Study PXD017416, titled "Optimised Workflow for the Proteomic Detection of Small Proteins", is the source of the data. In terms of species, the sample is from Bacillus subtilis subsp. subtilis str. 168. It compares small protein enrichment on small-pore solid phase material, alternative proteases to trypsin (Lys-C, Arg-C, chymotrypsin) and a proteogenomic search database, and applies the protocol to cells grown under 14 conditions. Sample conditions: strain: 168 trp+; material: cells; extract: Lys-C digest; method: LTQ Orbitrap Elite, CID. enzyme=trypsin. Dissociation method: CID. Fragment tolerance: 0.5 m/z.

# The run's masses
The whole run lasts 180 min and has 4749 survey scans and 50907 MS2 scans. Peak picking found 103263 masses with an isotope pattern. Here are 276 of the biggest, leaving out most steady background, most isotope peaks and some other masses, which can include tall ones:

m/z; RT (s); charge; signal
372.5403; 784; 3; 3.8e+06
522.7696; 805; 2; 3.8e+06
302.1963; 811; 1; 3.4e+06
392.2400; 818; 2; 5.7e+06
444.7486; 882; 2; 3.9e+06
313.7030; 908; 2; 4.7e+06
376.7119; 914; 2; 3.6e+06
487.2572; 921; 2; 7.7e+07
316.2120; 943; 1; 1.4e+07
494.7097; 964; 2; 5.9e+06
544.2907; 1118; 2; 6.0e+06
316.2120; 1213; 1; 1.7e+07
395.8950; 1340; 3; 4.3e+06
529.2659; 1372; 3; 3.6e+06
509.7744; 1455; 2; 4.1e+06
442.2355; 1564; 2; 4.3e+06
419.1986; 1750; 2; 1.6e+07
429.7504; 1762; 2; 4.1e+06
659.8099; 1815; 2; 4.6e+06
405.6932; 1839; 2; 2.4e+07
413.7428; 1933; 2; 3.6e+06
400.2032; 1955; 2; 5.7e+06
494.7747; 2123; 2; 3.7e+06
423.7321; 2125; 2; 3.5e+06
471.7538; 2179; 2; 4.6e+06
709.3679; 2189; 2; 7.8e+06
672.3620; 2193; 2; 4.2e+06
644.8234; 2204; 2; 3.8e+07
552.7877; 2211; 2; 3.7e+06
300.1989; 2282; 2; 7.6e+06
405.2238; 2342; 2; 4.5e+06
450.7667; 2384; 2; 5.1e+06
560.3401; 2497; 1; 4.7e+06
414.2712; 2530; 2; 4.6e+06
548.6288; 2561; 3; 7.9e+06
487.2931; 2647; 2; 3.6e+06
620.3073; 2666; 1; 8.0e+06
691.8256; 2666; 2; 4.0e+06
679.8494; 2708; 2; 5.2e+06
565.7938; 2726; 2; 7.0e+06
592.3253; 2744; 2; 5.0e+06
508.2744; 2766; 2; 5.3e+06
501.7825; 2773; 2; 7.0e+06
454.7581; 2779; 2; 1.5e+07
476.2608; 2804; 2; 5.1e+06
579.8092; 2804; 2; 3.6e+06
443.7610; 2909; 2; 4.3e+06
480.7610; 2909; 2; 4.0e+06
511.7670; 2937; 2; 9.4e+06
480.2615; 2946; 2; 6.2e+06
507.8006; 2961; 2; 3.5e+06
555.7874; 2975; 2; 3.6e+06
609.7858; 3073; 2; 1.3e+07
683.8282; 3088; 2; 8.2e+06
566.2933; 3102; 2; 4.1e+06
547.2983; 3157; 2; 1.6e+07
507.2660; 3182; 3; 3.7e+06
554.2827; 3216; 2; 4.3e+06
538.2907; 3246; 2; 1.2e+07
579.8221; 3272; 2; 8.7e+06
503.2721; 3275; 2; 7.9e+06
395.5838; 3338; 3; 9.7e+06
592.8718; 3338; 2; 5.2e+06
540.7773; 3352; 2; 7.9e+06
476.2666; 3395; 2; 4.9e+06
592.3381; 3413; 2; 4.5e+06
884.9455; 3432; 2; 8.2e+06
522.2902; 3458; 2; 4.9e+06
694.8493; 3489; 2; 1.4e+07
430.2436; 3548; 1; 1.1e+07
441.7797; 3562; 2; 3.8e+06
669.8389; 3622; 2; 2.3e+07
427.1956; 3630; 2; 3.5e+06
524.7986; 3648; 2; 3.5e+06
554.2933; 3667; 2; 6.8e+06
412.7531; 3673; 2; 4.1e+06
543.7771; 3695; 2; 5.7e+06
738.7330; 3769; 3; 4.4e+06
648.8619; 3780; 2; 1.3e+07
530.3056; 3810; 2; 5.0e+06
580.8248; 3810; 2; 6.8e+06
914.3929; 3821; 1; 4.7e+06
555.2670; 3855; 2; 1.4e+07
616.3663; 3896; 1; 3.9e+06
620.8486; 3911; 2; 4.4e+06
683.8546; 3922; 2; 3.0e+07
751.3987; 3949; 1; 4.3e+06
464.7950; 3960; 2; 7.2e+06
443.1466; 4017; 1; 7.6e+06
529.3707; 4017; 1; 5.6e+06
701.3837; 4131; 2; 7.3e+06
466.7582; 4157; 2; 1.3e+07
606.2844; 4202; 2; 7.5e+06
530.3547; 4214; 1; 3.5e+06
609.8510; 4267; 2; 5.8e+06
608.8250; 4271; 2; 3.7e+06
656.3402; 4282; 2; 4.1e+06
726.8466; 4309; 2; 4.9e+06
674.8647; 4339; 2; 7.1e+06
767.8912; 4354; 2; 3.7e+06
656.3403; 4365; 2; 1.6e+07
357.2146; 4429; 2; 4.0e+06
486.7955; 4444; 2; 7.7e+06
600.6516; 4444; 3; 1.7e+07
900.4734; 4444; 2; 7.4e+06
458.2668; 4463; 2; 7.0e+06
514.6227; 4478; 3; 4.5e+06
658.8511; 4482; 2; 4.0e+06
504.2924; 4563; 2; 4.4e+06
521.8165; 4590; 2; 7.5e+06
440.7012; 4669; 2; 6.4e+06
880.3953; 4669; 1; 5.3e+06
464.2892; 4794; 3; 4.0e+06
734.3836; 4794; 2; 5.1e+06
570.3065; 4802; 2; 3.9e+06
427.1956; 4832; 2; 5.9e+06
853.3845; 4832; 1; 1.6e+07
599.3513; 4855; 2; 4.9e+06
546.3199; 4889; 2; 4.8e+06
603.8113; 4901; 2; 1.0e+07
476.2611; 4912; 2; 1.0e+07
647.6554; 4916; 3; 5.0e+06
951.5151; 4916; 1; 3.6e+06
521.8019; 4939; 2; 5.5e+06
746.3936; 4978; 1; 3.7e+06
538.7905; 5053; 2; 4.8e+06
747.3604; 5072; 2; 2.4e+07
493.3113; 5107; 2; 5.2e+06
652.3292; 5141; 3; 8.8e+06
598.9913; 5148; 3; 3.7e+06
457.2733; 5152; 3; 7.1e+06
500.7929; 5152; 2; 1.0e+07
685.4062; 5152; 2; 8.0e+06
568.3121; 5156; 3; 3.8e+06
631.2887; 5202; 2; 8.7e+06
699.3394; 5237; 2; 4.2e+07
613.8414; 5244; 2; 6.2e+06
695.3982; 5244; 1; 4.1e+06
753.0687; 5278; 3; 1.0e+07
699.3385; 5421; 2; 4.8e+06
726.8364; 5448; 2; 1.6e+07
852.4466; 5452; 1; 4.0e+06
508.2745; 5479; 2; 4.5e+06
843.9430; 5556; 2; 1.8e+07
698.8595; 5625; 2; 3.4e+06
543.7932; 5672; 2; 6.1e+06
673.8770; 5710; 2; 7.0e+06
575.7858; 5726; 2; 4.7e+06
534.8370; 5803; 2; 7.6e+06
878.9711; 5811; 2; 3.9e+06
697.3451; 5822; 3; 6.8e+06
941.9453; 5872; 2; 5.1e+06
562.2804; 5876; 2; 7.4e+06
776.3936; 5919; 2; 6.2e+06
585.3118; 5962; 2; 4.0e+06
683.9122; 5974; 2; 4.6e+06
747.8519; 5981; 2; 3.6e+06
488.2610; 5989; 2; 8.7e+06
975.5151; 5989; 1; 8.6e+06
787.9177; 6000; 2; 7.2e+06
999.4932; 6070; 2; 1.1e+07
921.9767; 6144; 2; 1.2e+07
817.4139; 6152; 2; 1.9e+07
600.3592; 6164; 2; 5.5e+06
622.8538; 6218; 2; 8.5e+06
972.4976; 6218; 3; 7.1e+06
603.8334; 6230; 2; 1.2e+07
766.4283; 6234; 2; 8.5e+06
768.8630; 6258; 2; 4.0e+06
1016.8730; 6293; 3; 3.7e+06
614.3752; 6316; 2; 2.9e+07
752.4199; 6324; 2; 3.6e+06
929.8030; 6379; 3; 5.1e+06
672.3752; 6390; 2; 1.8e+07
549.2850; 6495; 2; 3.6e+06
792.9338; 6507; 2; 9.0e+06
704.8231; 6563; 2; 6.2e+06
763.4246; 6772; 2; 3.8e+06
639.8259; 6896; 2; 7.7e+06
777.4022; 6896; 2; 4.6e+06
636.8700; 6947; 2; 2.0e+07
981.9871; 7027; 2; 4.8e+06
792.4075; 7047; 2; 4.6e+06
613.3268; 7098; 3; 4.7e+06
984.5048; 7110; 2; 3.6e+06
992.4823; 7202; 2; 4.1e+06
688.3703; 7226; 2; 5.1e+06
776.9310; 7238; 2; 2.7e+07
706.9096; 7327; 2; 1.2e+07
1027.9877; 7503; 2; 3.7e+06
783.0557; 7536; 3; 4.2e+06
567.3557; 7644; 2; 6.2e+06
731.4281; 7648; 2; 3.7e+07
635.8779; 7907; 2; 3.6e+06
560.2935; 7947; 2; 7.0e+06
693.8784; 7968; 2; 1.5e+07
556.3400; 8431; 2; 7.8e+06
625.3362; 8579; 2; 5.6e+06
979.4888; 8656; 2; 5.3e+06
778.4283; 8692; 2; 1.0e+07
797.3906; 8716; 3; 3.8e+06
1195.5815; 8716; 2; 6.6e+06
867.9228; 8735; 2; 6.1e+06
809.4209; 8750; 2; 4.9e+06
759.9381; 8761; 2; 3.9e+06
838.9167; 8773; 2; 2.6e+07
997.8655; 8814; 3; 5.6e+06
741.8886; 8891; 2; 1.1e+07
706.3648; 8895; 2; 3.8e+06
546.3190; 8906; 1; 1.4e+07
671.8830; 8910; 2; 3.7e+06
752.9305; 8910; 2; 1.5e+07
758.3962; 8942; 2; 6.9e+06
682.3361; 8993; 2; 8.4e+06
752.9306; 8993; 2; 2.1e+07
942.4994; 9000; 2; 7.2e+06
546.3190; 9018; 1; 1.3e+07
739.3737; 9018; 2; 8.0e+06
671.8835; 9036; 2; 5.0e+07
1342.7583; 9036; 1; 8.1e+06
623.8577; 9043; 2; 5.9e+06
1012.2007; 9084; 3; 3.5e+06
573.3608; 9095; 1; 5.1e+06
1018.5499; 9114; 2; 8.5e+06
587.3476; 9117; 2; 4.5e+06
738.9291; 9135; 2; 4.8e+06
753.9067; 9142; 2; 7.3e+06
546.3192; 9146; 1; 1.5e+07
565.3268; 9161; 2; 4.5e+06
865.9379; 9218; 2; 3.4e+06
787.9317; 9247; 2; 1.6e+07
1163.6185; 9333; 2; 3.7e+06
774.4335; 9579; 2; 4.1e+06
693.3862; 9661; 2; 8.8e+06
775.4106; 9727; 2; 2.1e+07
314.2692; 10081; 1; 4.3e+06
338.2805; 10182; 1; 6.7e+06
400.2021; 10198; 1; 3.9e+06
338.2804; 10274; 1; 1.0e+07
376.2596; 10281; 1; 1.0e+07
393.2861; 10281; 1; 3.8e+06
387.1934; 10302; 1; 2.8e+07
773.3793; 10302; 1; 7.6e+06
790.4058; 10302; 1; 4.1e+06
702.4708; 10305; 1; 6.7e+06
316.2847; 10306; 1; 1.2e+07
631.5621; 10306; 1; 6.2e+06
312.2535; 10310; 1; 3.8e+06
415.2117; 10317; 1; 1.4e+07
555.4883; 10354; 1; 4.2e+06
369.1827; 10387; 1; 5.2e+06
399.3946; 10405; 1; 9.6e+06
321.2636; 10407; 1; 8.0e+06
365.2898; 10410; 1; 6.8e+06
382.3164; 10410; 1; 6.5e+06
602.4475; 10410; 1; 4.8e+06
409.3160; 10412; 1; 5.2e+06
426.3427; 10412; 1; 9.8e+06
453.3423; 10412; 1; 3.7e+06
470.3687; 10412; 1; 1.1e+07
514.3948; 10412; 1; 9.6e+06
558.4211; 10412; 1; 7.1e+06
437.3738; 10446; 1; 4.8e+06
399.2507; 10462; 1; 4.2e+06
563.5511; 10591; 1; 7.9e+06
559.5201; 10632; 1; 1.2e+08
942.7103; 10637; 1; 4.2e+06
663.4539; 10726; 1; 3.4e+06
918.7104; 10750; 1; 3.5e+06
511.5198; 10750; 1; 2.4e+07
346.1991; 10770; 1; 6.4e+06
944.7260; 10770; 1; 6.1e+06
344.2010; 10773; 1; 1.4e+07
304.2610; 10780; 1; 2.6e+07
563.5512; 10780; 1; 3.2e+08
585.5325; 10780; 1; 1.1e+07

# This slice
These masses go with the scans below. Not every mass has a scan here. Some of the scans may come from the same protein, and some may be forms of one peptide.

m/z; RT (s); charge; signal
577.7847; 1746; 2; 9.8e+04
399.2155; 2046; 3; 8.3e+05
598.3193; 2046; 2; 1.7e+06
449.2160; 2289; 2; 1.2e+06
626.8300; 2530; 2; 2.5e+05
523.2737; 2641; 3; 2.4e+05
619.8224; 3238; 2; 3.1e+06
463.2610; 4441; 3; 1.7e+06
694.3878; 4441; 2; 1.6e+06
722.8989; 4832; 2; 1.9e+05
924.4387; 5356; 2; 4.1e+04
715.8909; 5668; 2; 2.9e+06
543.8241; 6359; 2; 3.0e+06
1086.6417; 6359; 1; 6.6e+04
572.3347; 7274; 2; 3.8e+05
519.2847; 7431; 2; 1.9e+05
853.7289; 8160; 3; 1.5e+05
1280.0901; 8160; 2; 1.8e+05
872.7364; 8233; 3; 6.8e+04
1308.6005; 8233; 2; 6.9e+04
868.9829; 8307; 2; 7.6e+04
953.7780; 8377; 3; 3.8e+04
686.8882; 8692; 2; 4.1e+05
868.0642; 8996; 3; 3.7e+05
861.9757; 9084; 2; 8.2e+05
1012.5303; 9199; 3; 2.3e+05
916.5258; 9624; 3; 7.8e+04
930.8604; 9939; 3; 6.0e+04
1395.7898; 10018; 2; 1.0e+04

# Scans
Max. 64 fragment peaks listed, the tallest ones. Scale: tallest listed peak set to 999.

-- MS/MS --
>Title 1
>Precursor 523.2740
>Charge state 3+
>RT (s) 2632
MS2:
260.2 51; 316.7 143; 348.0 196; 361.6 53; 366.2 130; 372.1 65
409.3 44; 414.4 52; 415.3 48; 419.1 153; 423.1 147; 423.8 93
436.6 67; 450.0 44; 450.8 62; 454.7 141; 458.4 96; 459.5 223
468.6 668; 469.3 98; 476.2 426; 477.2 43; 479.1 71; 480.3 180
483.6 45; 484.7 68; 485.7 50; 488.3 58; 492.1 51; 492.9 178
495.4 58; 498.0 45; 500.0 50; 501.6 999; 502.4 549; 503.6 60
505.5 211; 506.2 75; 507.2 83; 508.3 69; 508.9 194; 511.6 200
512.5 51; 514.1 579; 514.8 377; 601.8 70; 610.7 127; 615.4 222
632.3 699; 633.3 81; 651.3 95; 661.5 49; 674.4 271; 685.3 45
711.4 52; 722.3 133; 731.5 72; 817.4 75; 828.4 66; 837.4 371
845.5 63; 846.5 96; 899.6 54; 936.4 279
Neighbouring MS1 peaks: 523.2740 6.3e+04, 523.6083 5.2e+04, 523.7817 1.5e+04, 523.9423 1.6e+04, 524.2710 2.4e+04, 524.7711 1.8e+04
Marked peaks: 348.0 (y3); 632.3 (y5); 316.7 (y5 2+); 731.5 (y6); 366.2 (y6 2+); 846.5 (y7); 423.8 (y7 2+); 459.5 (y8 2+); 488.3 (b4); 651.3 (b5); 722.3 (b6); 361.6 (b6 2+); 837.4 (b7); 419.1 (b7 2+); 936.4 (b8); 468.6 (b8 2+); 610.7 (b10 2+); 711.4 (b12 2+); 615.4 (y5-NH3); 828.4 (y7-H2O); 633.3 (y5 isotope)
Peptide: TRETYADVIK[Carbamyl]NSK (75%)
Source protein: Phosphoglycerate kinase (pgk, P40924), if the peptide is right

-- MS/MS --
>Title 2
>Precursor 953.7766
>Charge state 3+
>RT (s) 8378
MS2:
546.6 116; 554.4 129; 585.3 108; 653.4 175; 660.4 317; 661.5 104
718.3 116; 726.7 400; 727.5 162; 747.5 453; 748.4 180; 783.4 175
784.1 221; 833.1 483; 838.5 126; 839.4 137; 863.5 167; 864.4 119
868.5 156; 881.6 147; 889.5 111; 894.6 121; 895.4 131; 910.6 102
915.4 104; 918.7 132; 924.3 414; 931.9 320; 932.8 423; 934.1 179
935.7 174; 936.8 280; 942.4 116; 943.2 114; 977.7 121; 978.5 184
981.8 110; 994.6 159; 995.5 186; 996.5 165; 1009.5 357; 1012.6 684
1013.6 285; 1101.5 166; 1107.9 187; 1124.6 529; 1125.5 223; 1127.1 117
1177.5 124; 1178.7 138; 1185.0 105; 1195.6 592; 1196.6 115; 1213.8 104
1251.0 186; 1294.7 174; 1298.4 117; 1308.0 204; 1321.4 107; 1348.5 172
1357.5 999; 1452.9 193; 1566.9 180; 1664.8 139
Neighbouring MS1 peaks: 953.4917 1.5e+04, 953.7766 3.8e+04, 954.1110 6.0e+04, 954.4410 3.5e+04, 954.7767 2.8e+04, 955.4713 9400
Marked peaks: 660.4 (y6); 747.5 (y7); 894.6 (y8); 1009.5 (y9); 1124.6 (y10); 1195.6 (y11); 1294.7 (y12); 924.3 (y17 2+); 881.6 (b7); 1012.6 (b8); 1452.9 (b12); 726.7 (b12 2+); 783.4 (b13 2+); 1664.8 (b14); 833.1 (b14 2+); 868.5 (b15 2+); 1251.0 (b22 2+); 1308.0 (b23 2+); 1357.5 (b24 2+); 1177.5 (y11-H2O); 554.4 (b5-NH3); 863.5 (b7-H2O); 994.6 (b8-H2O); 995.5 (b8-NH3); 661.5 (y6 isotope); 748.4 (y7 isotope); 864.4 (b7-H2O isotope); 1013.6 (b8 isotope); 1125.5 (y10 isotope); 1196.6 (y11 isotope)
Peptide: EK[Carbamyl]GVNFYMPEDVLVADDFSNDANVK (55%) / [Carbamyl]-EKGVNFYMPEDVLVADDFSNDANVK (15%)
Same sequence; the site is what is uncertain.
Source protein: Phosphoglycerate kinase (pgk, P40924), if the peptide is right

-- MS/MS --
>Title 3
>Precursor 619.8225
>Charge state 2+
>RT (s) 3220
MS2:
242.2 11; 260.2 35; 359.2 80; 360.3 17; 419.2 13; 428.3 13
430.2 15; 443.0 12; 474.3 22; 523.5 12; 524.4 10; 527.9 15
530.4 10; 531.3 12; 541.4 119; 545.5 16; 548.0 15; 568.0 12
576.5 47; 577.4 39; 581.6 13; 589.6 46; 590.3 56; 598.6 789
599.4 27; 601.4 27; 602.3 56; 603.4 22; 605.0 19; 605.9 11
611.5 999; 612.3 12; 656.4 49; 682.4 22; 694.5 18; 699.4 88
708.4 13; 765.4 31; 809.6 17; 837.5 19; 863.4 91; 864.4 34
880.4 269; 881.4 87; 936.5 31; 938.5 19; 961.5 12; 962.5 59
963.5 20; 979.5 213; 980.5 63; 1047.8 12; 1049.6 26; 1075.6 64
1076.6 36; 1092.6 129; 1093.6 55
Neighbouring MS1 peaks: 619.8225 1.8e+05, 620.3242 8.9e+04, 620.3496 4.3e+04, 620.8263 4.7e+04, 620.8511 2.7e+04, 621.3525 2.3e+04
Marked peaks: 260.2 (y2); 359.2 (y3); 474.3 (y4); 765.4 (b6); 880.4 (b7); 979.5 (b8); 1092.6 (b9); 863.4 (b7-NH3); 962.5 (b8-NH3); 1075.6 (b9-NH3); 360.3 (y3 isotope); 864.4 (b7-NH3 isotope); 881.4 (b7 isotope); 963.5 (b8-NH3 isotope); 980.5 (b8 isotope); 1093.6 (b9 isotope)
Peptide: [Carbamyl]-TRETYADVIK (85%)
Source protein: Phosphoglycerate kinase (pgk, P40924)

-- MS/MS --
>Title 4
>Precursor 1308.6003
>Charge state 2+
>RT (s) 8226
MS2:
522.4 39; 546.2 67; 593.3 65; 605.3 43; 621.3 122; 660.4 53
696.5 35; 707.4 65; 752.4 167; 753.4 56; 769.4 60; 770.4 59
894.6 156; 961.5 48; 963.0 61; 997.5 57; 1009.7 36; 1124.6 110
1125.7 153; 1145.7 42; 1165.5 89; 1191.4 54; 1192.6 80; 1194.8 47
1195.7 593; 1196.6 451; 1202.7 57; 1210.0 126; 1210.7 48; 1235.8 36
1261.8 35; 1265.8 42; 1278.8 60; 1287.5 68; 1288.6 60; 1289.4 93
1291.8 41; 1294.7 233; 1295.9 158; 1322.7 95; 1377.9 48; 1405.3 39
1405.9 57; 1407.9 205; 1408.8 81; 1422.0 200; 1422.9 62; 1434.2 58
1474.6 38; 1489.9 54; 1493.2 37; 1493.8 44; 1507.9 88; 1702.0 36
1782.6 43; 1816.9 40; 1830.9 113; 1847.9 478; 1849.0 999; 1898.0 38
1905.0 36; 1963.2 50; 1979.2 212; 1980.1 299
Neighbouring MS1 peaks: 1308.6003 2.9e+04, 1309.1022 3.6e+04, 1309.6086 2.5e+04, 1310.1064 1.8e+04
Marked peaks: 660.4 (y6); 894.6 (y8); 1009.7 (y9); 1124.6 (y10); 1195.7 (y11); 1294.7 (y12); 1407.9 (y13); 1847.9 (y17); 1979.2 (y18); 769.4 (b6); 1322.7 (b11); 1422.0 (b12); 1489.9 (y14-NH3); 1830.9 (y17-NH3); 621.3 (b5-NH3); 752.4 (b6-NH3); 1192.6 (b10-NH3); 753.4 (b6-NH3 isotope); 1196.6 (y11 isotope); 1295.9 (y12 isotope); 1408.8 (y13 isotope); 1422.9 (b12 isotope); 1980.1 (y18 isotope)
Peptide: [Carbamidomethyl]-GVNFYMPEDVLVADDFSNDANVK (45%)
Source protein: Phosphoglycerate kinase (pgk, P40924), if the peptide is right

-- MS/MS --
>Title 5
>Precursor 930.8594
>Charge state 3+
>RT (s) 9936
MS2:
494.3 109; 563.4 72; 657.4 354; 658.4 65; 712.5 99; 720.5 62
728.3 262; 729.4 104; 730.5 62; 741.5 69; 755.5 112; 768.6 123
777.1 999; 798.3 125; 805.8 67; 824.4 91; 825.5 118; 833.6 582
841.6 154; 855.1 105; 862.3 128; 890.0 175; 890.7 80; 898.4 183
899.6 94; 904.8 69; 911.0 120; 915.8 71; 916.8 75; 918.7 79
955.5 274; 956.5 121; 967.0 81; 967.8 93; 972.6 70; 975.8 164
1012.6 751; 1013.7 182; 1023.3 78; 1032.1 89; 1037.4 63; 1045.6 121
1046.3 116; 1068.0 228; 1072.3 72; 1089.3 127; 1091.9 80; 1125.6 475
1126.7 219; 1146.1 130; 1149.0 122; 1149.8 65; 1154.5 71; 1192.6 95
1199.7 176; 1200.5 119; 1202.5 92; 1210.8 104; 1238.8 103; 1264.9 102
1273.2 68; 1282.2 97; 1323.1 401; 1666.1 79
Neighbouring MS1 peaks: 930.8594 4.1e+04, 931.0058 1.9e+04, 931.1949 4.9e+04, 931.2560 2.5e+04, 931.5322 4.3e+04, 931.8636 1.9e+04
Marked peaks: 494.3 (y4); 657.4 (y5); 728.3 (y6); 841.6 (y7); 898.4 (y8); 955.5 (y9); 1012.6 (y10); 1125.6 (y11); 563.4 (y11 2+); 1238.8 (y12); 712.5 (b7); 825.5 (b8); 1210.8 (b11); 720.5 (b13 2+); 777.1 (b14 2+); 1666.1 (b15); 833.6 (b15 2+); 890.0 (b16 2+); 918.7 (b17 2+); 975.8 (b19 2+); 1032.1 (b20 2+); 1068.0 (b21 2+); 1149.0 (b22 2+); 1199.7 (b23 2+); 1273.2 (b24 2+); 1323.1 (b25 2+); 1192.6 (b11-H2O); 1023.3 (b20-H2O 2+); 824.4 (y7-NH3 or b15-H2O 2+); 658.4 (y5 isotope); 729.4 (y6 isotope); 899.6 (y8 isotope); 956.5 (y9 isotope); 1013.7 (y10 isotope); 1126.7 (y11 isotope)
Peptide: IGVIESLLDK[Carbamyl]VDNLIIGGGLAYTFVK (85%)
Source protein: Phosphoglycerate kinase (pgk, P40924)

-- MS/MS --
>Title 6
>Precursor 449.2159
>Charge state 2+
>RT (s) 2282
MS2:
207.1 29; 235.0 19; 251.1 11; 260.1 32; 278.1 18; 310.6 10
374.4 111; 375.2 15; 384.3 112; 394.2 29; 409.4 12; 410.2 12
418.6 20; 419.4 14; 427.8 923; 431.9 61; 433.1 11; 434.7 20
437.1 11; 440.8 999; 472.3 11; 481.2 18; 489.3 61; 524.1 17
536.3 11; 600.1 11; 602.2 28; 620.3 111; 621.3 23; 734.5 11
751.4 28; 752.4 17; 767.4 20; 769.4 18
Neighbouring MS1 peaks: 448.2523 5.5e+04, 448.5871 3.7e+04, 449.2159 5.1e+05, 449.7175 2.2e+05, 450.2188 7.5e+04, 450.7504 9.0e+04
Marked peaks: 374.4 (y3); 489.3 (y4); 620.3 (y5); 384.3 (y6 2+); 751.4 (b6); 602.2 (y5-H2O); 260.1 (b2-H2O); 375.2 (y3 isotope); 621.3 (y5 isotope); 752.4 (b6 isotope)
Peptide: [Carbamyl]-SFMDRAK (90%)
Source protein: Phosphoglycerate kinase (pgk, P40924)

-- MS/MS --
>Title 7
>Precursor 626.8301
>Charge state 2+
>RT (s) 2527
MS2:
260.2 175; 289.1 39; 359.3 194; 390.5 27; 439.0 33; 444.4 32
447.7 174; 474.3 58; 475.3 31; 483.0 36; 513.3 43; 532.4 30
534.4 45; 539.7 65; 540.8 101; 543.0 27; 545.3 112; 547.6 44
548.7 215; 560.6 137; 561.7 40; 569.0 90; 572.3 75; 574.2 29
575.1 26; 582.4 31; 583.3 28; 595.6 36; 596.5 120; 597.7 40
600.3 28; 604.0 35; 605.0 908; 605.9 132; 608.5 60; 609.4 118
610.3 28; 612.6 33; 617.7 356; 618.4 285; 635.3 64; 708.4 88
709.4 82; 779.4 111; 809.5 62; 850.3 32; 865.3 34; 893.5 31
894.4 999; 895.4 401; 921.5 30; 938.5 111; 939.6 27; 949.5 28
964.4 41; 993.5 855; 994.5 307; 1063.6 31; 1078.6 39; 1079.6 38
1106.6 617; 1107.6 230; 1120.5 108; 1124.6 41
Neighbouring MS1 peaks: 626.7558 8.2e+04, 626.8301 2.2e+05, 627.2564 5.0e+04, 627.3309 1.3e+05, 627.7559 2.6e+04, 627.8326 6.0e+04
Against scan 3, the neutral mass is about 14.02 Da heavier. Recurring here: scan 3's y2, y3 and y4. Moved by the same mass: scan 3's b6 to 779.4, b7 to 894.4, b8 to 993.5, b9 to 1106.6.
Marked peaks: 260.2 (y2); 359.3 (y3); 474.3 (y4); 708.4 (y6); 809.5 (y7); 938.5 (y8); 779.4 (b6); 894.4 (b7); 447.7 (b7 2+); 993.5 (b8); 1106.6 (b9); 921.5 (y8-NH3); 1078.6 (a9); 545.3 (b4 or y5); 617.7 (p-H2O 2+); 895.4 (b7 isotope); 939.6 (y8 isotope); 994.5 (b8 isotope); 1107.6 (b9 isotope)
Peptide: [Carbamidomethyl]-TRETYADVIK (75%)
Source protein: Phosphoglycerate kinase (pgk, P40924), if the peptide is right

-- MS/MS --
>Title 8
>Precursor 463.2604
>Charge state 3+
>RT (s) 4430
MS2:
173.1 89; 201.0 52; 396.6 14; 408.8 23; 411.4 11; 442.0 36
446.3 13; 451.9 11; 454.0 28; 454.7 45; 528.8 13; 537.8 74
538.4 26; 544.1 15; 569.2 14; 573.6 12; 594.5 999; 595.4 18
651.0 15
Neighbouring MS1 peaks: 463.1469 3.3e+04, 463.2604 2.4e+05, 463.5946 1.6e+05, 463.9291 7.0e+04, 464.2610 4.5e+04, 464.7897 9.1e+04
Marked peaks: 537.8 (y9 2+); 594.5 (y10 2+); 173.1 (a2)
Peptide: SLLEEDKIELAK (99%)
Source protein: Phosphoglycerate kinase (pgk, P40924)

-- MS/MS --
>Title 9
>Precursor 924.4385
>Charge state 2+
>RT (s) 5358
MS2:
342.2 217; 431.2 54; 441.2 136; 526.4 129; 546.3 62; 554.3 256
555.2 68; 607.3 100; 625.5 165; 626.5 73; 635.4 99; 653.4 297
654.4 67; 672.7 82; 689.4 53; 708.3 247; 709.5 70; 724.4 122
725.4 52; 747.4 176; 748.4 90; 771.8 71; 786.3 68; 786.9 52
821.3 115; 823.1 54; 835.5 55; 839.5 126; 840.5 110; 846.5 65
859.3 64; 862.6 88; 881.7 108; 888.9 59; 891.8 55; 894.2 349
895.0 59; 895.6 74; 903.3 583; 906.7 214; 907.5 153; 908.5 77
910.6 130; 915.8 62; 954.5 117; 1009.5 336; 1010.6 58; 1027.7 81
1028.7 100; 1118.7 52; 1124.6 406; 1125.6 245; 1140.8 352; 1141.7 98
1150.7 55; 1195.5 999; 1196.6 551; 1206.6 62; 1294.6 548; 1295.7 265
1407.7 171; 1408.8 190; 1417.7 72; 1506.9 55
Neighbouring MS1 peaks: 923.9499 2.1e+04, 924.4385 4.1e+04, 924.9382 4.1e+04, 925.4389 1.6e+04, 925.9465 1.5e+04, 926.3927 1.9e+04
Marked peaks: 431.2 (y4); 546.3 (y5); 747.4 (y7); 1009.5 (y9); 1124.6 (y10); 1195.5 (y11); 1294.6 (y12); 1407.7 (y13); 1506.9 (y14); 342.2 (b3); 441.2 (b4); 554.3 (b5); 653.4 (b6); 724.4 (b7); 839.5 (b8); 954.5 (b9); 1417.7 (b13); 635.4 (b6-H2O); 526.4 (a5); 625.5 (a6); 555.2 (b5 isotope); 654.4 (b6 isotope); 725.4 (b7 isotope); 748.4 (y7 isotope); 1010.6 (y9 isotope); 1125.6 (y10 isotope); 1196.6 (y11 isotope); 1295.7 (y12 isotope)
Peptide: PEDVLVADDFSNDANVK (99%)
Source protein: Phosphoglycerate kinase (pgk, P40924)

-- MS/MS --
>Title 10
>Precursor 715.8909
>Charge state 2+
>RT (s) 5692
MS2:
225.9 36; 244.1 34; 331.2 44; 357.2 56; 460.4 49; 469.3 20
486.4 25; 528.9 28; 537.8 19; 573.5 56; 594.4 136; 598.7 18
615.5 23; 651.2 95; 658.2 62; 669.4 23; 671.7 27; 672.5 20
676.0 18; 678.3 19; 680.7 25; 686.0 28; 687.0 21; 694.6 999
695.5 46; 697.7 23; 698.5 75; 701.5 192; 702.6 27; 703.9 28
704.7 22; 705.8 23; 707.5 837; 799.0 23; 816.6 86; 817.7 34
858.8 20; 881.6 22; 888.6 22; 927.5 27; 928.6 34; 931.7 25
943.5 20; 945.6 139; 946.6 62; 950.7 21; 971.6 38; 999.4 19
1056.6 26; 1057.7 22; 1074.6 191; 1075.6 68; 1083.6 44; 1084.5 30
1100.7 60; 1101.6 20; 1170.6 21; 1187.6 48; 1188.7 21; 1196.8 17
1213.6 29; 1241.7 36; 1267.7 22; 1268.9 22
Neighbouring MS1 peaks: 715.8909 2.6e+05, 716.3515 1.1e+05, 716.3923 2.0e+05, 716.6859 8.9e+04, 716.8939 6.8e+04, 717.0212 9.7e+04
Marked peaks: 331.2 (y3); 460.4 (y4); 573.5 (y5); 701.5 (y6); 816.6 (y7); 945.6 (y8); 1074.6 (y9); 1187.6 (y10); 594.4 (y10 2+); 651.2 (y11 2+); 244.1 (b2); 357.2 (b3); 486.4 (b4); 615.5 (b5); 971.6 (b8); 1100.7 (b9); 1213.6 (b10); 927.5 (y8-H2O); 928.6 (y8-NH3); 1056.6 (y9-H2O); 1170.6 (y10-NH3); 1083.6 (b9-NH3); 1267.7 (b11-NH3); 702.6 (y6 isotope); 817.7 (y7 isotope); 946.6 (y8 isotope); 1075.6 (y9 isotope); 1084.5 (b9-NH3 isotope); 1101.6 (b9 isotope); 1188.7 (y10 isotope)
Peptide: [Carbamyl]-SLLEEDKIELAK (80%)
Source protein: Phosphoglycerate kinase (pgk, P40924), if the peptide is right

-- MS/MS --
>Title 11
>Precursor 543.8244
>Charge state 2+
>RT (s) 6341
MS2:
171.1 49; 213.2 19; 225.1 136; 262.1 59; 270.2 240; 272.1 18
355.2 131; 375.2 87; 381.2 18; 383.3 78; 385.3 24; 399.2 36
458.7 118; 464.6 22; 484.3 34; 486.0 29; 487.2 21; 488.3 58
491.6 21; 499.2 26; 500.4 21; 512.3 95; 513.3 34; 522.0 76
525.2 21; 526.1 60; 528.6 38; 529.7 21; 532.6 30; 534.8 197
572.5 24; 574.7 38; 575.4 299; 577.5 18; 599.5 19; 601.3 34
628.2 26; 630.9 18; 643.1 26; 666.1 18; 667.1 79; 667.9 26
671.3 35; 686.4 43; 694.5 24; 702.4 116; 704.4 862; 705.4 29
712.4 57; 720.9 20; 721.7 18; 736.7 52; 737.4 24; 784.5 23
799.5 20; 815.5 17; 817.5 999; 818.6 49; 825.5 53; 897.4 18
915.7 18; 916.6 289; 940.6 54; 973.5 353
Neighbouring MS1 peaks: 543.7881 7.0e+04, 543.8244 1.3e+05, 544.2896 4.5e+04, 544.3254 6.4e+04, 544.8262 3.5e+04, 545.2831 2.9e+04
Marked peaks: 262.1 (y2); 375.2 (y3); 488.3 (y4); 575.4 (y5); 704.4 (y6); 817.5 (y7); 916.6 (y8); 458.7 (y8 2+); 973.5 (y9); 171.1 (b2); 270.2 (b3); 383.3 (b4); 512.3 (b5); 712.4 (b7); 825.5 (b8); 940.6 (b9); 686.4 (y6-H2O); 799.5 (y7-H2O); 694.5 (b7-H2O); 355.2 (a4); 484.3 (a5); 534.8 (p-H2O 2+); 513.3 (b5 isotope); 705.4 (y6 isotope); 818.6 (y7 isotope)
Peptide: IGVIESLLDK (99%)
Source protein: Phosphoglycerate kinase (pgk, P40924)

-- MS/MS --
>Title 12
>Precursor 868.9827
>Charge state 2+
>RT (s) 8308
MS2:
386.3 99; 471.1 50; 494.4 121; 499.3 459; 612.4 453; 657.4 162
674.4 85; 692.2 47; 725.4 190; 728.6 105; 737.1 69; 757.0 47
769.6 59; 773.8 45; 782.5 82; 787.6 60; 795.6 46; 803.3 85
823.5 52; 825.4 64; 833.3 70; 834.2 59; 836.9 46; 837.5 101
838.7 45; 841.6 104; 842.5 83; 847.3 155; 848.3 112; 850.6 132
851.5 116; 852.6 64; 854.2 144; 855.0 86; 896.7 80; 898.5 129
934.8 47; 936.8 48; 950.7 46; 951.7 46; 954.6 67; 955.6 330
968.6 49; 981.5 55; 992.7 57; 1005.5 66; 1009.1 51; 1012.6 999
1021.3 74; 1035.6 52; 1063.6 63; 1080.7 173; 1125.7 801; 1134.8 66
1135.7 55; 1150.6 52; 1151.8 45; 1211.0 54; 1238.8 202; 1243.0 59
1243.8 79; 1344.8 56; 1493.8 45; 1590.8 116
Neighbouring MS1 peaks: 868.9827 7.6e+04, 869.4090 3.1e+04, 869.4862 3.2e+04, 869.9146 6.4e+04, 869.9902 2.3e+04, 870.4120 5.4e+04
Against scan 5, this peptide measures about 1053.61 Da lighter. The peaks in common include scan 5's y5, y6, y7, y8, y9, y10, y11 and y12. Moved by the same mass: scan 5's b15 to 612.4 (b5 here).
Marked peaks: 494.4 (y4); 657.4 (y5); 728.6 (y6); 841.6 (y7); 898.5 (y8); 955.6 (y9); 1012.6 (y10); 1125.7 (y11); 1238.8 (y12); 386.3 (b3); 499.3 (b4); 612.4 (b5); 725.4 (b6); 782.5 (b7); 896.7 (b9); 1080.7 (b11); 1243.8 (b12); 1344.8 (b13); 1590.8 (b15); 823.5 (y7-H2O); 992.7 (b10-NH3); 1063.6 (b11-NH3); 981.5 (a10)
Peptide: [Carbamidomethyl]-VDNLIIGGGLAYTFVK (75%)
Source protein: Phosphoglycerate kinase (pgk, P40924), if the peptide is right

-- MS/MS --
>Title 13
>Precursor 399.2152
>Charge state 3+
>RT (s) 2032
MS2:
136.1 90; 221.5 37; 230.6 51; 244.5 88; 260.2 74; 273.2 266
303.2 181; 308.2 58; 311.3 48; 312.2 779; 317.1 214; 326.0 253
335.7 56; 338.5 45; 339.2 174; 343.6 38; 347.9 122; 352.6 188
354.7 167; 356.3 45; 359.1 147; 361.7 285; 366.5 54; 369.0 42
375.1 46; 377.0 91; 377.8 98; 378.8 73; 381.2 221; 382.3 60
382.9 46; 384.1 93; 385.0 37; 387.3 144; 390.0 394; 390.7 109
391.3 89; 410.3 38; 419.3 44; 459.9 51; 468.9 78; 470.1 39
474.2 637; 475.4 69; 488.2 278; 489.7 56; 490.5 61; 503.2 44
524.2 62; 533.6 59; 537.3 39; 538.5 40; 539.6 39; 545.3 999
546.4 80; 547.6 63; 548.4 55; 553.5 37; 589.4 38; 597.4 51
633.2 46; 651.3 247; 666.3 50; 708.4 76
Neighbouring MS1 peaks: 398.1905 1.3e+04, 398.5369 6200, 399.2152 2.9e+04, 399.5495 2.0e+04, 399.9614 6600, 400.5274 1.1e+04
Marked peaks: 260.2 (y2); 474.2 (y4); 545.3 (y5); 273.2 (y5 2+); 708.4 (y6); 354.7 (y6 2+); 387.3 (b3); 488.2 (b4); 244.5 (b4 2+); 651.3 (b5); 326.0 (b5 2+); 361.7 (b6 2+); 419.3 (b7 2+); 352.6 (b6-H2O 2+); 359.1 (a3 or y3); 136.1 (immonium Y); 475.4 (y4 isotope); 546.4 (y5 isotope)
Peptide: TRETYADVIK (99%)
Source protein: Phosphoglycerate kinase (pgk, P40924)

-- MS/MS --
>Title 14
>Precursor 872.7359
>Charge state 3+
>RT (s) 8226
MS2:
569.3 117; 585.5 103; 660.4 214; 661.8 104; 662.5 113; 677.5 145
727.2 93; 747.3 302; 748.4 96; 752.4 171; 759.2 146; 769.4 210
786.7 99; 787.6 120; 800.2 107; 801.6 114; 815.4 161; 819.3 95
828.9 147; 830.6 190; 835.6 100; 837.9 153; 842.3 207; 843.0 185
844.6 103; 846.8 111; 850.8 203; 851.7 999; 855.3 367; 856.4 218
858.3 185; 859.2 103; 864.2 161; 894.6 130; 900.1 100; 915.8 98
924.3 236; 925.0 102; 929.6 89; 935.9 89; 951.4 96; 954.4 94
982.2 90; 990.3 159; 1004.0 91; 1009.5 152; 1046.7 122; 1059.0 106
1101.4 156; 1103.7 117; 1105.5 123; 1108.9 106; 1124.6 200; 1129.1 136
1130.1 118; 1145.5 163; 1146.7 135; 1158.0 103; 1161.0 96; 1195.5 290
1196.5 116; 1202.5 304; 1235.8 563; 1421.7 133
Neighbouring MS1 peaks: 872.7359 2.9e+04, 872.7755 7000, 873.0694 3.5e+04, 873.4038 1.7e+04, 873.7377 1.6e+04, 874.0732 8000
Marked peaks: 660.4 (y6); 894.6 (y8); 1009.5 (y9); 1124.6 (y10); 1195.5 (y11); 1202.5 (y21 2+); 769.4 (b6); 661.8 (b11 2+); 1421.7 (b12); 1129.1 (b20 2+); 1235.8 (b22 2+); 747.3 (b13 2+ or y7); 1196.5 (y11 isotope)
Peptide: [Carbamidomethyl]-GVNFYMPEDVLVADDFSNDANVK (30%)
Source protein: Phosphoglycerate kinase (pgk, P40924), if the peptide is right

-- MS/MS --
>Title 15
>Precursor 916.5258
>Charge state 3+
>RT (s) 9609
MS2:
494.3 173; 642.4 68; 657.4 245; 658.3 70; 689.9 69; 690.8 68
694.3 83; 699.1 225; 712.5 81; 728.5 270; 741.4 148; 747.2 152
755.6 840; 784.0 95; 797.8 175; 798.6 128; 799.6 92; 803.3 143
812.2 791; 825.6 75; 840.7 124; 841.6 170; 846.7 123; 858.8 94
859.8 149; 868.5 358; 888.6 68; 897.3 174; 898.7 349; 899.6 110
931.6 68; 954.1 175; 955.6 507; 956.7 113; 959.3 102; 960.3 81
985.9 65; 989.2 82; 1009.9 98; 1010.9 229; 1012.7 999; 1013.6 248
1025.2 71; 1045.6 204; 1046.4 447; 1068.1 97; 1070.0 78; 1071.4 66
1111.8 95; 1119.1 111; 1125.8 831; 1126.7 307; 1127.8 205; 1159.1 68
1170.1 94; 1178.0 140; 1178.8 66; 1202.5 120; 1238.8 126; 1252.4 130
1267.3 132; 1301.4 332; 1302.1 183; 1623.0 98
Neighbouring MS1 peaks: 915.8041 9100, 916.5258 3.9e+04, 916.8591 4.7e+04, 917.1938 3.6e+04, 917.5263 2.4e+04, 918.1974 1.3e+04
Relative to scan 5, this peptide measures about 43.00 Da lighter. The peaks in common include that scan's y5, y6, y7, y8, y9, y10, y11 and y12. Shifted by that mass, divided by the ion's charge: that scan's b13 2+ to 699.1, b14 2+ to 755.6, b15 to 1623.0, b15 2+ to 812.2, b16 2+ to 868.5.
Marked peaks: 494.3 (y4); 657.4 (y5); 728.5 (y6); 841.6 (y7); 898.7 (y8); 955.6 (y9); 1012.7 (y10); 1125.8 (y11); 1238.8 (y12); 840.7 (y16 2+); 712.5 (b7); 825.6 (b8); 699.1 (b13 2+); 755.6 (b14 2+); 1623.0 (b15); 812.2 (b15 2+); 868.5 (b16 2+); 897.3 (b17 2+); 954.1 (b19 2+); 1010.9 (b20 2+); 1046.4 (b21 2+); 1301.4 (b25 2+); 689.9 (b13-H2O 2+); 803.3 (b15-H2O 2+); 859.8 (b16-H2O 2+); 658.3 (y5 isotope); 899.6 (y8 isotope); 956.7 (y9 isotope); 1013.6 (y10 isotope); 1126.7 (y11 isotope)
Peptide: IGVIESLLDKVDNLIIGGGLAYTFVK (99%)
Source protein: Phosphoglycerate kinase (pgk, P40924)

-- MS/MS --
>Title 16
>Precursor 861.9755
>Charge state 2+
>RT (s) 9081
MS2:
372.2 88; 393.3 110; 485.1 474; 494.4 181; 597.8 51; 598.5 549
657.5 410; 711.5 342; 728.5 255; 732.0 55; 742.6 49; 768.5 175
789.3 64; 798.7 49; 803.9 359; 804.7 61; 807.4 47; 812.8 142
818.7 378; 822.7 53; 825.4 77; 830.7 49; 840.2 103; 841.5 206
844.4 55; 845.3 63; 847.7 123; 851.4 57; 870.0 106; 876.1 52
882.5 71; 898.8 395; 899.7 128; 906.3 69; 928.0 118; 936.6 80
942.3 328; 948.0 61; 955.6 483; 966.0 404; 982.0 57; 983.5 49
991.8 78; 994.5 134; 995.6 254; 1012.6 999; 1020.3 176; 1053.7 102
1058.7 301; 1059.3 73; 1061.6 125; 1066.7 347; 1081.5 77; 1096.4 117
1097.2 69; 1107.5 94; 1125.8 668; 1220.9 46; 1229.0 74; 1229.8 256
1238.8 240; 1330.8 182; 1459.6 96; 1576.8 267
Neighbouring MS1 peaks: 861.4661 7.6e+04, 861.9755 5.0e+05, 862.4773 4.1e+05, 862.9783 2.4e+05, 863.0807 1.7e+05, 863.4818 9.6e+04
Compared with scan 5, the neutral mass is about 1067.62 Da lighter. Recurring here: that scan's y5, y6, y7, y8, y9, y10, y11 and y12. Shifted by that mass: that scan's b15 to 598.5 (b5 here).
Marked peaks: 393.3 (y3); 494.4 (y4); 657.5 (y5); 728.5 (y6); 841.5 (y7); 898.8 (y8); 955.6 (y9); 1012.6 (y10); 1125.8 (y11); 1238.8 (y12); 372.2 (b3); 598.5 (b5); 711.5 (b6); 768.5 (b7); 825.4 (b8); 882.5 (b9); 995.6 (b10); 1066.7 (b11); 1229.8 (b12); 1330.8 (b13); 1576.8 (b15); 1220.9 (y12-H2O); 807.4 (b8-H2O); 899.7 (y8 isotope)
Peptide: [Carbamyl]-VDNLIIGGGLAYTFVK (90%)
Source protein: Phosphoglycerate kinase (pgk, P40924)

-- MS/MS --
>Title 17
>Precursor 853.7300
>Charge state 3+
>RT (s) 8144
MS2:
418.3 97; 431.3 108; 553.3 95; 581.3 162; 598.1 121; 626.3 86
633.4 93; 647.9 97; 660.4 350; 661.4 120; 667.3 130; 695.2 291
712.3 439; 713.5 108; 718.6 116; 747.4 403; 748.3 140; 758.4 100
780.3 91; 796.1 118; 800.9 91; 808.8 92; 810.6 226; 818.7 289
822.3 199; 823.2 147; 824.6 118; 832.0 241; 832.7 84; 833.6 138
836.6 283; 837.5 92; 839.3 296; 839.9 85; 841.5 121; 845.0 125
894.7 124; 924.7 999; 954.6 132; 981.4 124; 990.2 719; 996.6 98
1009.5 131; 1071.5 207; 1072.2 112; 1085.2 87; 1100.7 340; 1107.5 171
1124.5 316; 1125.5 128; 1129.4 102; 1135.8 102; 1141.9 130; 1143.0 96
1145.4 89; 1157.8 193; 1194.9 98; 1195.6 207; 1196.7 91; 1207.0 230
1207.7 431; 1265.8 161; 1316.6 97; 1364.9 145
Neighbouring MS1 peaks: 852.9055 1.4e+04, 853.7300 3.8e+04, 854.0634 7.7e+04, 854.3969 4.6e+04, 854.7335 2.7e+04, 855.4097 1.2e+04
Compared with scan 9, this peptide measures about 711.31 Da heavier. Recurring here: scan 9's y4, y7, y9, y10 and y11. Moved by the same mass: that scan's b5 to 1265.8 (b11 here), b6 to 1364.9 (b12 here).
Marked peaks: 431.3 (y4); 660.4 (y6); 747.4 (y7); 894.7 (y8); 1009.5 (y9); 1124.5 (y10); 1195.6 (y11); 647.9 (y12 2+); 924.7 (y17 2+); 990.2 (y18 2+); 1071.5 (y19 2+); 1145.4 (y20 2+); 418.3 (b4); 581.3 (b5); 712.3 (b6); 1265.8 (b11); 633.4 (b11 2+); 1364.9 (b12); 718.6 (b13 2+); 833.6 (b15 2+); 1100.7 (b20 2+); 1157.8 (b21 2+); 1107.5 (y10-NH3); 824.6 (b15-H2O 2+); 661.4 (y6 isotope); 713.5 (b6 isotope); 748.3 (y7 isotope); 1125.5 (y10 isotope); 1196.7 (y11 isotope)
Peptide: GVNFYMPEDVLVADDFSNDANVK (99%)
Source protein: Phosphoglycerate kinase (pgk, P40924)

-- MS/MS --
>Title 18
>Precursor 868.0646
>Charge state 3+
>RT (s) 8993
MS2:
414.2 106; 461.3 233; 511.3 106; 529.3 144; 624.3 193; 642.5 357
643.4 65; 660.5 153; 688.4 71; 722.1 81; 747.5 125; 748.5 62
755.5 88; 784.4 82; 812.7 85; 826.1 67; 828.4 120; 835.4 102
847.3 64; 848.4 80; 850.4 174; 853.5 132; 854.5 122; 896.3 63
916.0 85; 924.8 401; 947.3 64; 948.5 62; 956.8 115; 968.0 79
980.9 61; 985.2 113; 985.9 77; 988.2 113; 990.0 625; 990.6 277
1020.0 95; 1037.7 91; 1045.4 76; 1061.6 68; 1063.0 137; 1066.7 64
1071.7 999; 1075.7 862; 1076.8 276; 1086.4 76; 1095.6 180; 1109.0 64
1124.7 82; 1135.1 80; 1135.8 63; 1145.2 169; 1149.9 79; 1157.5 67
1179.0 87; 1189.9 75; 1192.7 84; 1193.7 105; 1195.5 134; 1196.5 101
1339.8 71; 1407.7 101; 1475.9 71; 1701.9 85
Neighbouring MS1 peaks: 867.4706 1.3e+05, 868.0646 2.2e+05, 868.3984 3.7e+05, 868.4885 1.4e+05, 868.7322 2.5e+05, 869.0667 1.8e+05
Marked peaks: 660.5 (y6); 747.5 (y7); 1124.7 (y10); 924.8 (y17 2+); 990.0 (y18 2+); 1071.7 (y19 2+); 1145.2 (y20 2+); 461.3 (b4); 624.3 (b5); 755.5 (b6); 1086.4 (b19 2+); 1179.0 (b21 2+); 414.2 (y4-NH3); 529.3 (y5-NH3); 642.5 (y6-H2O); 835.4 (b7-NH3); 1020.0 (b18-H2O 2+); 1195.5 (y11 or b10); 1407.7 (y13 or b12); 748.5 (y7 isotope)
Peptide: [Carbamyl]-GVNFYMPEDVLVADDFSNDANVK (40%)
Source protein: Phosphoglycerate kinase (pgk, P40924), if the peptide is right

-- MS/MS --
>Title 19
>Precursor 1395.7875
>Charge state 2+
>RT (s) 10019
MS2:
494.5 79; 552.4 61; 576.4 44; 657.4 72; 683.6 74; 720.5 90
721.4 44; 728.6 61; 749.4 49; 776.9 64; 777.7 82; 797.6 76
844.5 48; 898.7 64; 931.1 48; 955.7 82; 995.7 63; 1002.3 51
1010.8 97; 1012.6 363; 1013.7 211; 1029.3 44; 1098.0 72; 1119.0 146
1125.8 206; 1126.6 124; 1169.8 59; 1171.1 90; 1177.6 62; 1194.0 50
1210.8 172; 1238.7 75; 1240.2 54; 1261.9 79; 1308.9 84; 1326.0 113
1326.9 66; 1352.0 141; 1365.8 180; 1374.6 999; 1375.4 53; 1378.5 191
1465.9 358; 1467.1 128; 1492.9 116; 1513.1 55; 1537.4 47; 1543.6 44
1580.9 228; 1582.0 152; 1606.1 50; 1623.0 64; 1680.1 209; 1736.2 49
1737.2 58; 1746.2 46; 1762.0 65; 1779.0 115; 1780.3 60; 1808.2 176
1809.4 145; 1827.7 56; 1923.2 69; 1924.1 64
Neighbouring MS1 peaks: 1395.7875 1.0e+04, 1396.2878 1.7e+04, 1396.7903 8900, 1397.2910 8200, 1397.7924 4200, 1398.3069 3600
The same neutral mass as scan 5, at another charge. A modification may sit on another residue here, which would move the fragments between the two sites. Recurring here: scan 5's b13 2+, y4, y5, y6, y8, y10, y11 and y12.
Marked peaks: 494.5 (y4); 657.4 (y5); 728.6 (y6); 898.7 (y8); 1012.6 (y10); 1125.8 (y11); 1238.7 (y12); 1352.0 (y13); 1465.9 (y14); 1580.9 (y15); 1680.1 (y16); 1808.2 (y17); 1923.2 (y18); 1119.0 (y21 2+); 1210.8 (b11); 1326.0 (b12); 720.5 (b13 2+); 1779.0 (b16); 995.7 (y10-NH3); 955.7 (y9 or a9); 1308.9 (b12-NH3 or y25-H2O 2+); 1013.7 (y10 isotope); 1126.6 (y11 isotope); 1326.9 (b12 isotope); 1582.0 (y15 isotope); 1809.4 (y17 isotope); 1924.1 (y18 isotope)
Peptide: [Carbamyl]-IGVIESLLDKVDNLIIGGGLAYTFVK (80%)
Source protein: Phosphoglycerate kinase (pgk, P40924), if the peptide is right

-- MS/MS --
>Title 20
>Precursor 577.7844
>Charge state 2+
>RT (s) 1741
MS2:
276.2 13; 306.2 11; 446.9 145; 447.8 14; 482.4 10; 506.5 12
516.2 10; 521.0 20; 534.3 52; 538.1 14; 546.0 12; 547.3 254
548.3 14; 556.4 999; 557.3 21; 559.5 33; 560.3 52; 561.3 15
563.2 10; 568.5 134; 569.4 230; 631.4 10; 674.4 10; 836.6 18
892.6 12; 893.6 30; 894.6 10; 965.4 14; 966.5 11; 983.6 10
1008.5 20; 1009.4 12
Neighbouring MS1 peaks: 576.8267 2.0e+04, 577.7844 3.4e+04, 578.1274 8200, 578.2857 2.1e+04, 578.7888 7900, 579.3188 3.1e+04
Marked peaks: 446.9 (y3); 534.3 (y8 2+); 568.5 (p-H2O 2+); 447.8 (y3 isotope)
Peptide: SFMDRAK[Carbamyl]EK (40%) / SFMDRAKEK[Carbamyl] (15%) / [Carbamyl]-SFMDRAKEK (10%)
Same sequence; the site is what is uncertain.
Source protein: Phosphoglycerate kinase (pgk, P40924), if the peptide is right

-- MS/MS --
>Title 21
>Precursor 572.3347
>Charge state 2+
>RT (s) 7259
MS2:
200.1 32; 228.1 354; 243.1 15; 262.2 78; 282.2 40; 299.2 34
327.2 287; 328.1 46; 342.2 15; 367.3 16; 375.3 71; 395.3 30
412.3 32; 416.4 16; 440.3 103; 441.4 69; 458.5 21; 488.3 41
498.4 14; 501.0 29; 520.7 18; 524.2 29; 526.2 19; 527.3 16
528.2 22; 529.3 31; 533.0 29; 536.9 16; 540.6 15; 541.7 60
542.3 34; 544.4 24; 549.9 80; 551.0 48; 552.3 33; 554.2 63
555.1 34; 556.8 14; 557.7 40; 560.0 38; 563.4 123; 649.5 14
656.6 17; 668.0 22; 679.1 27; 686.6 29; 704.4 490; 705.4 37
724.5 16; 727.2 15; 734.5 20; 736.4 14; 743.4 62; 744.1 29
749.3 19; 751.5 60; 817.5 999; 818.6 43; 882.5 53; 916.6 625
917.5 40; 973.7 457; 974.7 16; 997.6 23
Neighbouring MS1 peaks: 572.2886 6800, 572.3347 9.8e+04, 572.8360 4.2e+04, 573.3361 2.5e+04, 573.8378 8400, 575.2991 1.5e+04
Against scan 11, the neutral mass is about 57.02 Da heavier. Shared peaks include scan 11's y2, y3, y4, y6, y7, y8 and y9. Moved by the same mass: scan 11's b2 to 228.1, b3 to 327.2, b4 to 440.3, b8 to 882.5, b9 to 997.6.
Marked peaks: 262.2 (y2); 375.3 (y3); 488.3 (y4); 704.4 (y6); 817.5 (y7); 916.6 (y8); 973.7 (y9); 228.1 (b2); 327.2 (b3); 440.3 (b4); 882.5 (b8); 997.6 (b9); 751.5 (b7-H2O); 200.1 (a2); 299.2 (a3); 412.3 (a4); 563.4 (p-H2O 2+); 705.4 (y6 isotope); 818.6 (y7 isotope); 917.5 (y8 isotope); 974.7 (y9 isotope)
Peptide: [Carbamidomethyl]-IGVIESLLDK (60%)
Source protein: Phosphoglycerate kinase (pgk, P40924), if the peptide is right

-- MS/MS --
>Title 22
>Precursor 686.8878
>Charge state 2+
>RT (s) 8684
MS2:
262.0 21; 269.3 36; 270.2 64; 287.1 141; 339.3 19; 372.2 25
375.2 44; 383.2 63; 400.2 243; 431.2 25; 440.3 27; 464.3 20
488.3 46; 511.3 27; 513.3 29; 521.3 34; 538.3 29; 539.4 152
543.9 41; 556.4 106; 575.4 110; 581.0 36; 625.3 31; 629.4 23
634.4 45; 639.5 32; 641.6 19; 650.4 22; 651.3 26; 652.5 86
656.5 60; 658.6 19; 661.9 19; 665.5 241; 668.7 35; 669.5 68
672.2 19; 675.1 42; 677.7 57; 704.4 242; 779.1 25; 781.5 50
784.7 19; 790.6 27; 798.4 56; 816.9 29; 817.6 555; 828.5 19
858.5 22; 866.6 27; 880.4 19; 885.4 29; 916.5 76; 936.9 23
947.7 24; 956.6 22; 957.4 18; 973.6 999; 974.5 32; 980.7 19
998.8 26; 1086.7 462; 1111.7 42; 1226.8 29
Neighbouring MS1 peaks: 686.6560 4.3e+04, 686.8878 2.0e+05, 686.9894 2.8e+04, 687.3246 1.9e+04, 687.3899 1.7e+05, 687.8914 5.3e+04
Compared with scan 11, the neutral mass is about 286.13 Da heavier. The peaks in common include scan 11's y3, y4, y5, y6, y7, y8 and y9. Shifted by that mass: that scan's b3 to 556.4 (b5 here), b4 to 669.5 (b6 here), b5 to 798.4 (b7 here), b8 to 1111.7 (b10 here), b9 to 1226.8 (b11 here).
Marked peaks: 375.2 (y3); 488.3 (y4); 575.4 (y5); 704.4 (y6); 817.6 (y7); 916.5 (y8); 973.6 (y9); 1086.7 (y10); 543.9 (y10 2+); 629.4 (y11 2+); 287.1 (b2); 400.2 (b3); 556.4 (b5); 669.5 (b6); 798.4 (b7); 885.4 (b8); 1111.7 (b10); 1226.8 (b11); 956.6 (y9-NH3); 269.3 (b2-H2O); 270.2 (b2-NH3); 383.2 (b3-NH3); 440.3 (b4-NH3); 538.3 (b5-H2O); 539.4 (b5-NH3); 652.5 (b6-NH3); 781.5 (b7-NH3); 980.7 (b9-H2O); 372.2 (a3); 974.5 (y9 isotope)
Peptide: DK[Carbamyl]IGVIESLLDK (85%)
Source protein: Phosphoglycerate kinase (pgk, P40924)

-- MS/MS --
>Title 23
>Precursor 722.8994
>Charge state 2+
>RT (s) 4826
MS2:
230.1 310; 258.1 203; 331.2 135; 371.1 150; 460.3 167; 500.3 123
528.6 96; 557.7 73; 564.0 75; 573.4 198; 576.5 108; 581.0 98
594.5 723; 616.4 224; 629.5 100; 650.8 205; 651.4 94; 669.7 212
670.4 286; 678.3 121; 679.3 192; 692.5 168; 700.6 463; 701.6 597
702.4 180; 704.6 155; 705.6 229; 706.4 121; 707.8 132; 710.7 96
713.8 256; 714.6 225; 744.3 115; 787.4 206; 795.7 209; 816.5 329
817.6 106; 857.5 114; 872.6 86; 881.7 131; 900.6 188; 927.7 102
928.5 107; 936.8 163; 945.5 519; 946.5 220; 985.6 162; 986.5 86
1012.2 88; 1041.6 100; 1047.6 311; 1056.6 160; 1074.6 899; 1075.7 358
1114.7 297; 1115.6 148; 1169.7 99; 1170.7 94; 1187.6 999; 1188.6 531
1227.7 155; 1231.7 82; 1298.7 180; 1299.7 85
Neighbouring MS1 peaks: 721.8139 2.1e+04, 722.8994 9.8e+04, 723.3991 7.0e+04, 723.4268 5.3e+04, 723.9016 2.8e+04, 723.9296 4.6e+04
Marked peaks: 331.2 (y3); 460.3 (y4); 573.4 (y5); 701.6 (y6); 816.5 (y7); 945.5 (y8); 1074.6 (y9); 1187.6 (y10); 594.5 (y10 2+); 258.1 (b2); 371.1 (b3); 500.3 (b4); 629.5 (b5); 744.3 (b6); 872.6 (b7); 985.6 (b8); 1114.7 (b9); 557.7 (b9 2+); 1227.7 (b10); 1298.7 (b11); 928.5 (y8-NH3); 1056.6 (y9-H2O); 1169.7 (y10-H2O); 230.1 (a2); 713.8 (p-H2O 2+); 702.4 (y6 isotope); 817.6 (y7 isotope); 946.5 (y8 isotope); 986.5 (b8 isotope); 1075.7 (y9 isotope); 1115.6 (b9 isotope); 1188.6 (y10 isotope); 1299.7 (b11 isotope)
Peptide: [Carbamidomethyl]-SLLEEDKIELAK (55%)
Source protein: Phosphoglycerate kinase (pgk, P40924), if the peptide is right

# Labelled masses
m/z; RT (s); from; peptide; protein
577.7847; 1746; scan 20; SFMDRAK[Carbamyl]EK (only a guess); pgk, if the peptide is right
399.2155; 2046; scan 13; TRETYADVIK; pgk
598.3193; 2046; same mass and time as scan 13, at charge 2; TRETYADVIK; pgk
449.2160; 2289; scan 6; [Carbamyl]-SFMDRAK; pgk
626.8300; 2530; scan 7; [Carbamidomethyl]-TRETYADVIK (uncertain); pgk, if the peptide is right
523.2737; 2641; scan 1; TRETYADVIK[Carbamyl]NSK (uncertain); pgk, if the peptide is right
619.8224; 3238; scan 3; [Carbamyl]-TRETYADVIK; pgk
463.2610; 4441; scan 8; SLLEEDKIELAK; pgk
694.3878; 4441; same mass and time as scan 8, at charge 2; SLLEEDKIELAK; pgk
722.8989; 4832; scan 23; [Carbamidomethyl]-SLLEEDKIELAK (uncertain); pgk, if the peptide is right
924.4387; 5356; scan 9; PEDVLVADDFSNDANVK; pgk
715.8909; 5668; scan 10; [Carbamyl]-SLLEEDKIELAK (uncertain); pgk, if the peptide is right
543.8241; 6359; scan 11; IGVIESLLDK; pgk
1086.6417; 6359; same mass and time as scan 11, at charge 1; IGVIESLLDK; pgk
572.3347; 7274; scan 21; [Carbamidomethyl]-IGVIESLLDK (uncertain); pgk, if the peptide is right
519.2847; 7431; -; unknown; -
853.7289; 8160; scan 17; GVNFYMPEDVLVADDFSNDANVK; pgk
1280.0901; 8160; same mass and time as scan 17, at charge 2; GVNFYMPEDVLVADDFSNDANVK; pgk
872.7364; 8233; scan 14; [Carbamidomethyl]-GVNFYMPEDVLVADDFSNDANVK (only a guess); pgk, if the peptide is right
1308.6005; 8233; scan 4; [Carbamidomethyl]-GVNFYMPEDVLVADDFSNDANVK (only a guess); pgk, if the peptide is right
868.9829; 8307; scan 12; [Carbamidomethyl]-VDNLIIGGGLAYTFVK (uncertain); pgk, if the peptide is right
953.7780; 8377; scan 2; EK[Carbamyl]GVNFYMPEDVLVADDFSNDANVK (uncertain); pgk, if the peptide is right
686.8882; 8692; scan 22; DK[Carbamyl]IGVIESLLDK; pgk
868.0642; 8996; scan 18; [Carbamyl]-GVNFYMPEDVLVADDFSNDANVK (only a guess); pgk, if the peptide is right
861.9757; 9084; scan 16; [Carbamyl]-VDNLIIGGGLAYTFVK; pgk
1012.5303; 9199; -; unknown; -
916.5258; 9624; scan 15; IGVIESLLDKVDNLIIGGGLAYTFVK; pgk
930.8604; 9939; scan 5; IGVIESLLDK[Carbamyl]VDNLIIGGGLAYTFVK; pgk
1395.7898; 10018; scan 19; [Carbamyl]-IGVIESLLDKVDNLIIGGGLAYTFVK (uncertain); pgk, if the peptide is right

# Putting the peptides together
- Scans 3, 5, 6, 8, 9, 11, 13, 15, 16, 17 and 22: 9 peptides of Phosphoglycerate kinase (pgk, P40924). These scans cover residues 200-227, 236-254, 257-279 and 299-308 of its 394 residues. Scans 1, 2, 4, 7, 10, 12, 14, 18, 19, 20, 21 and 23 may belong here too.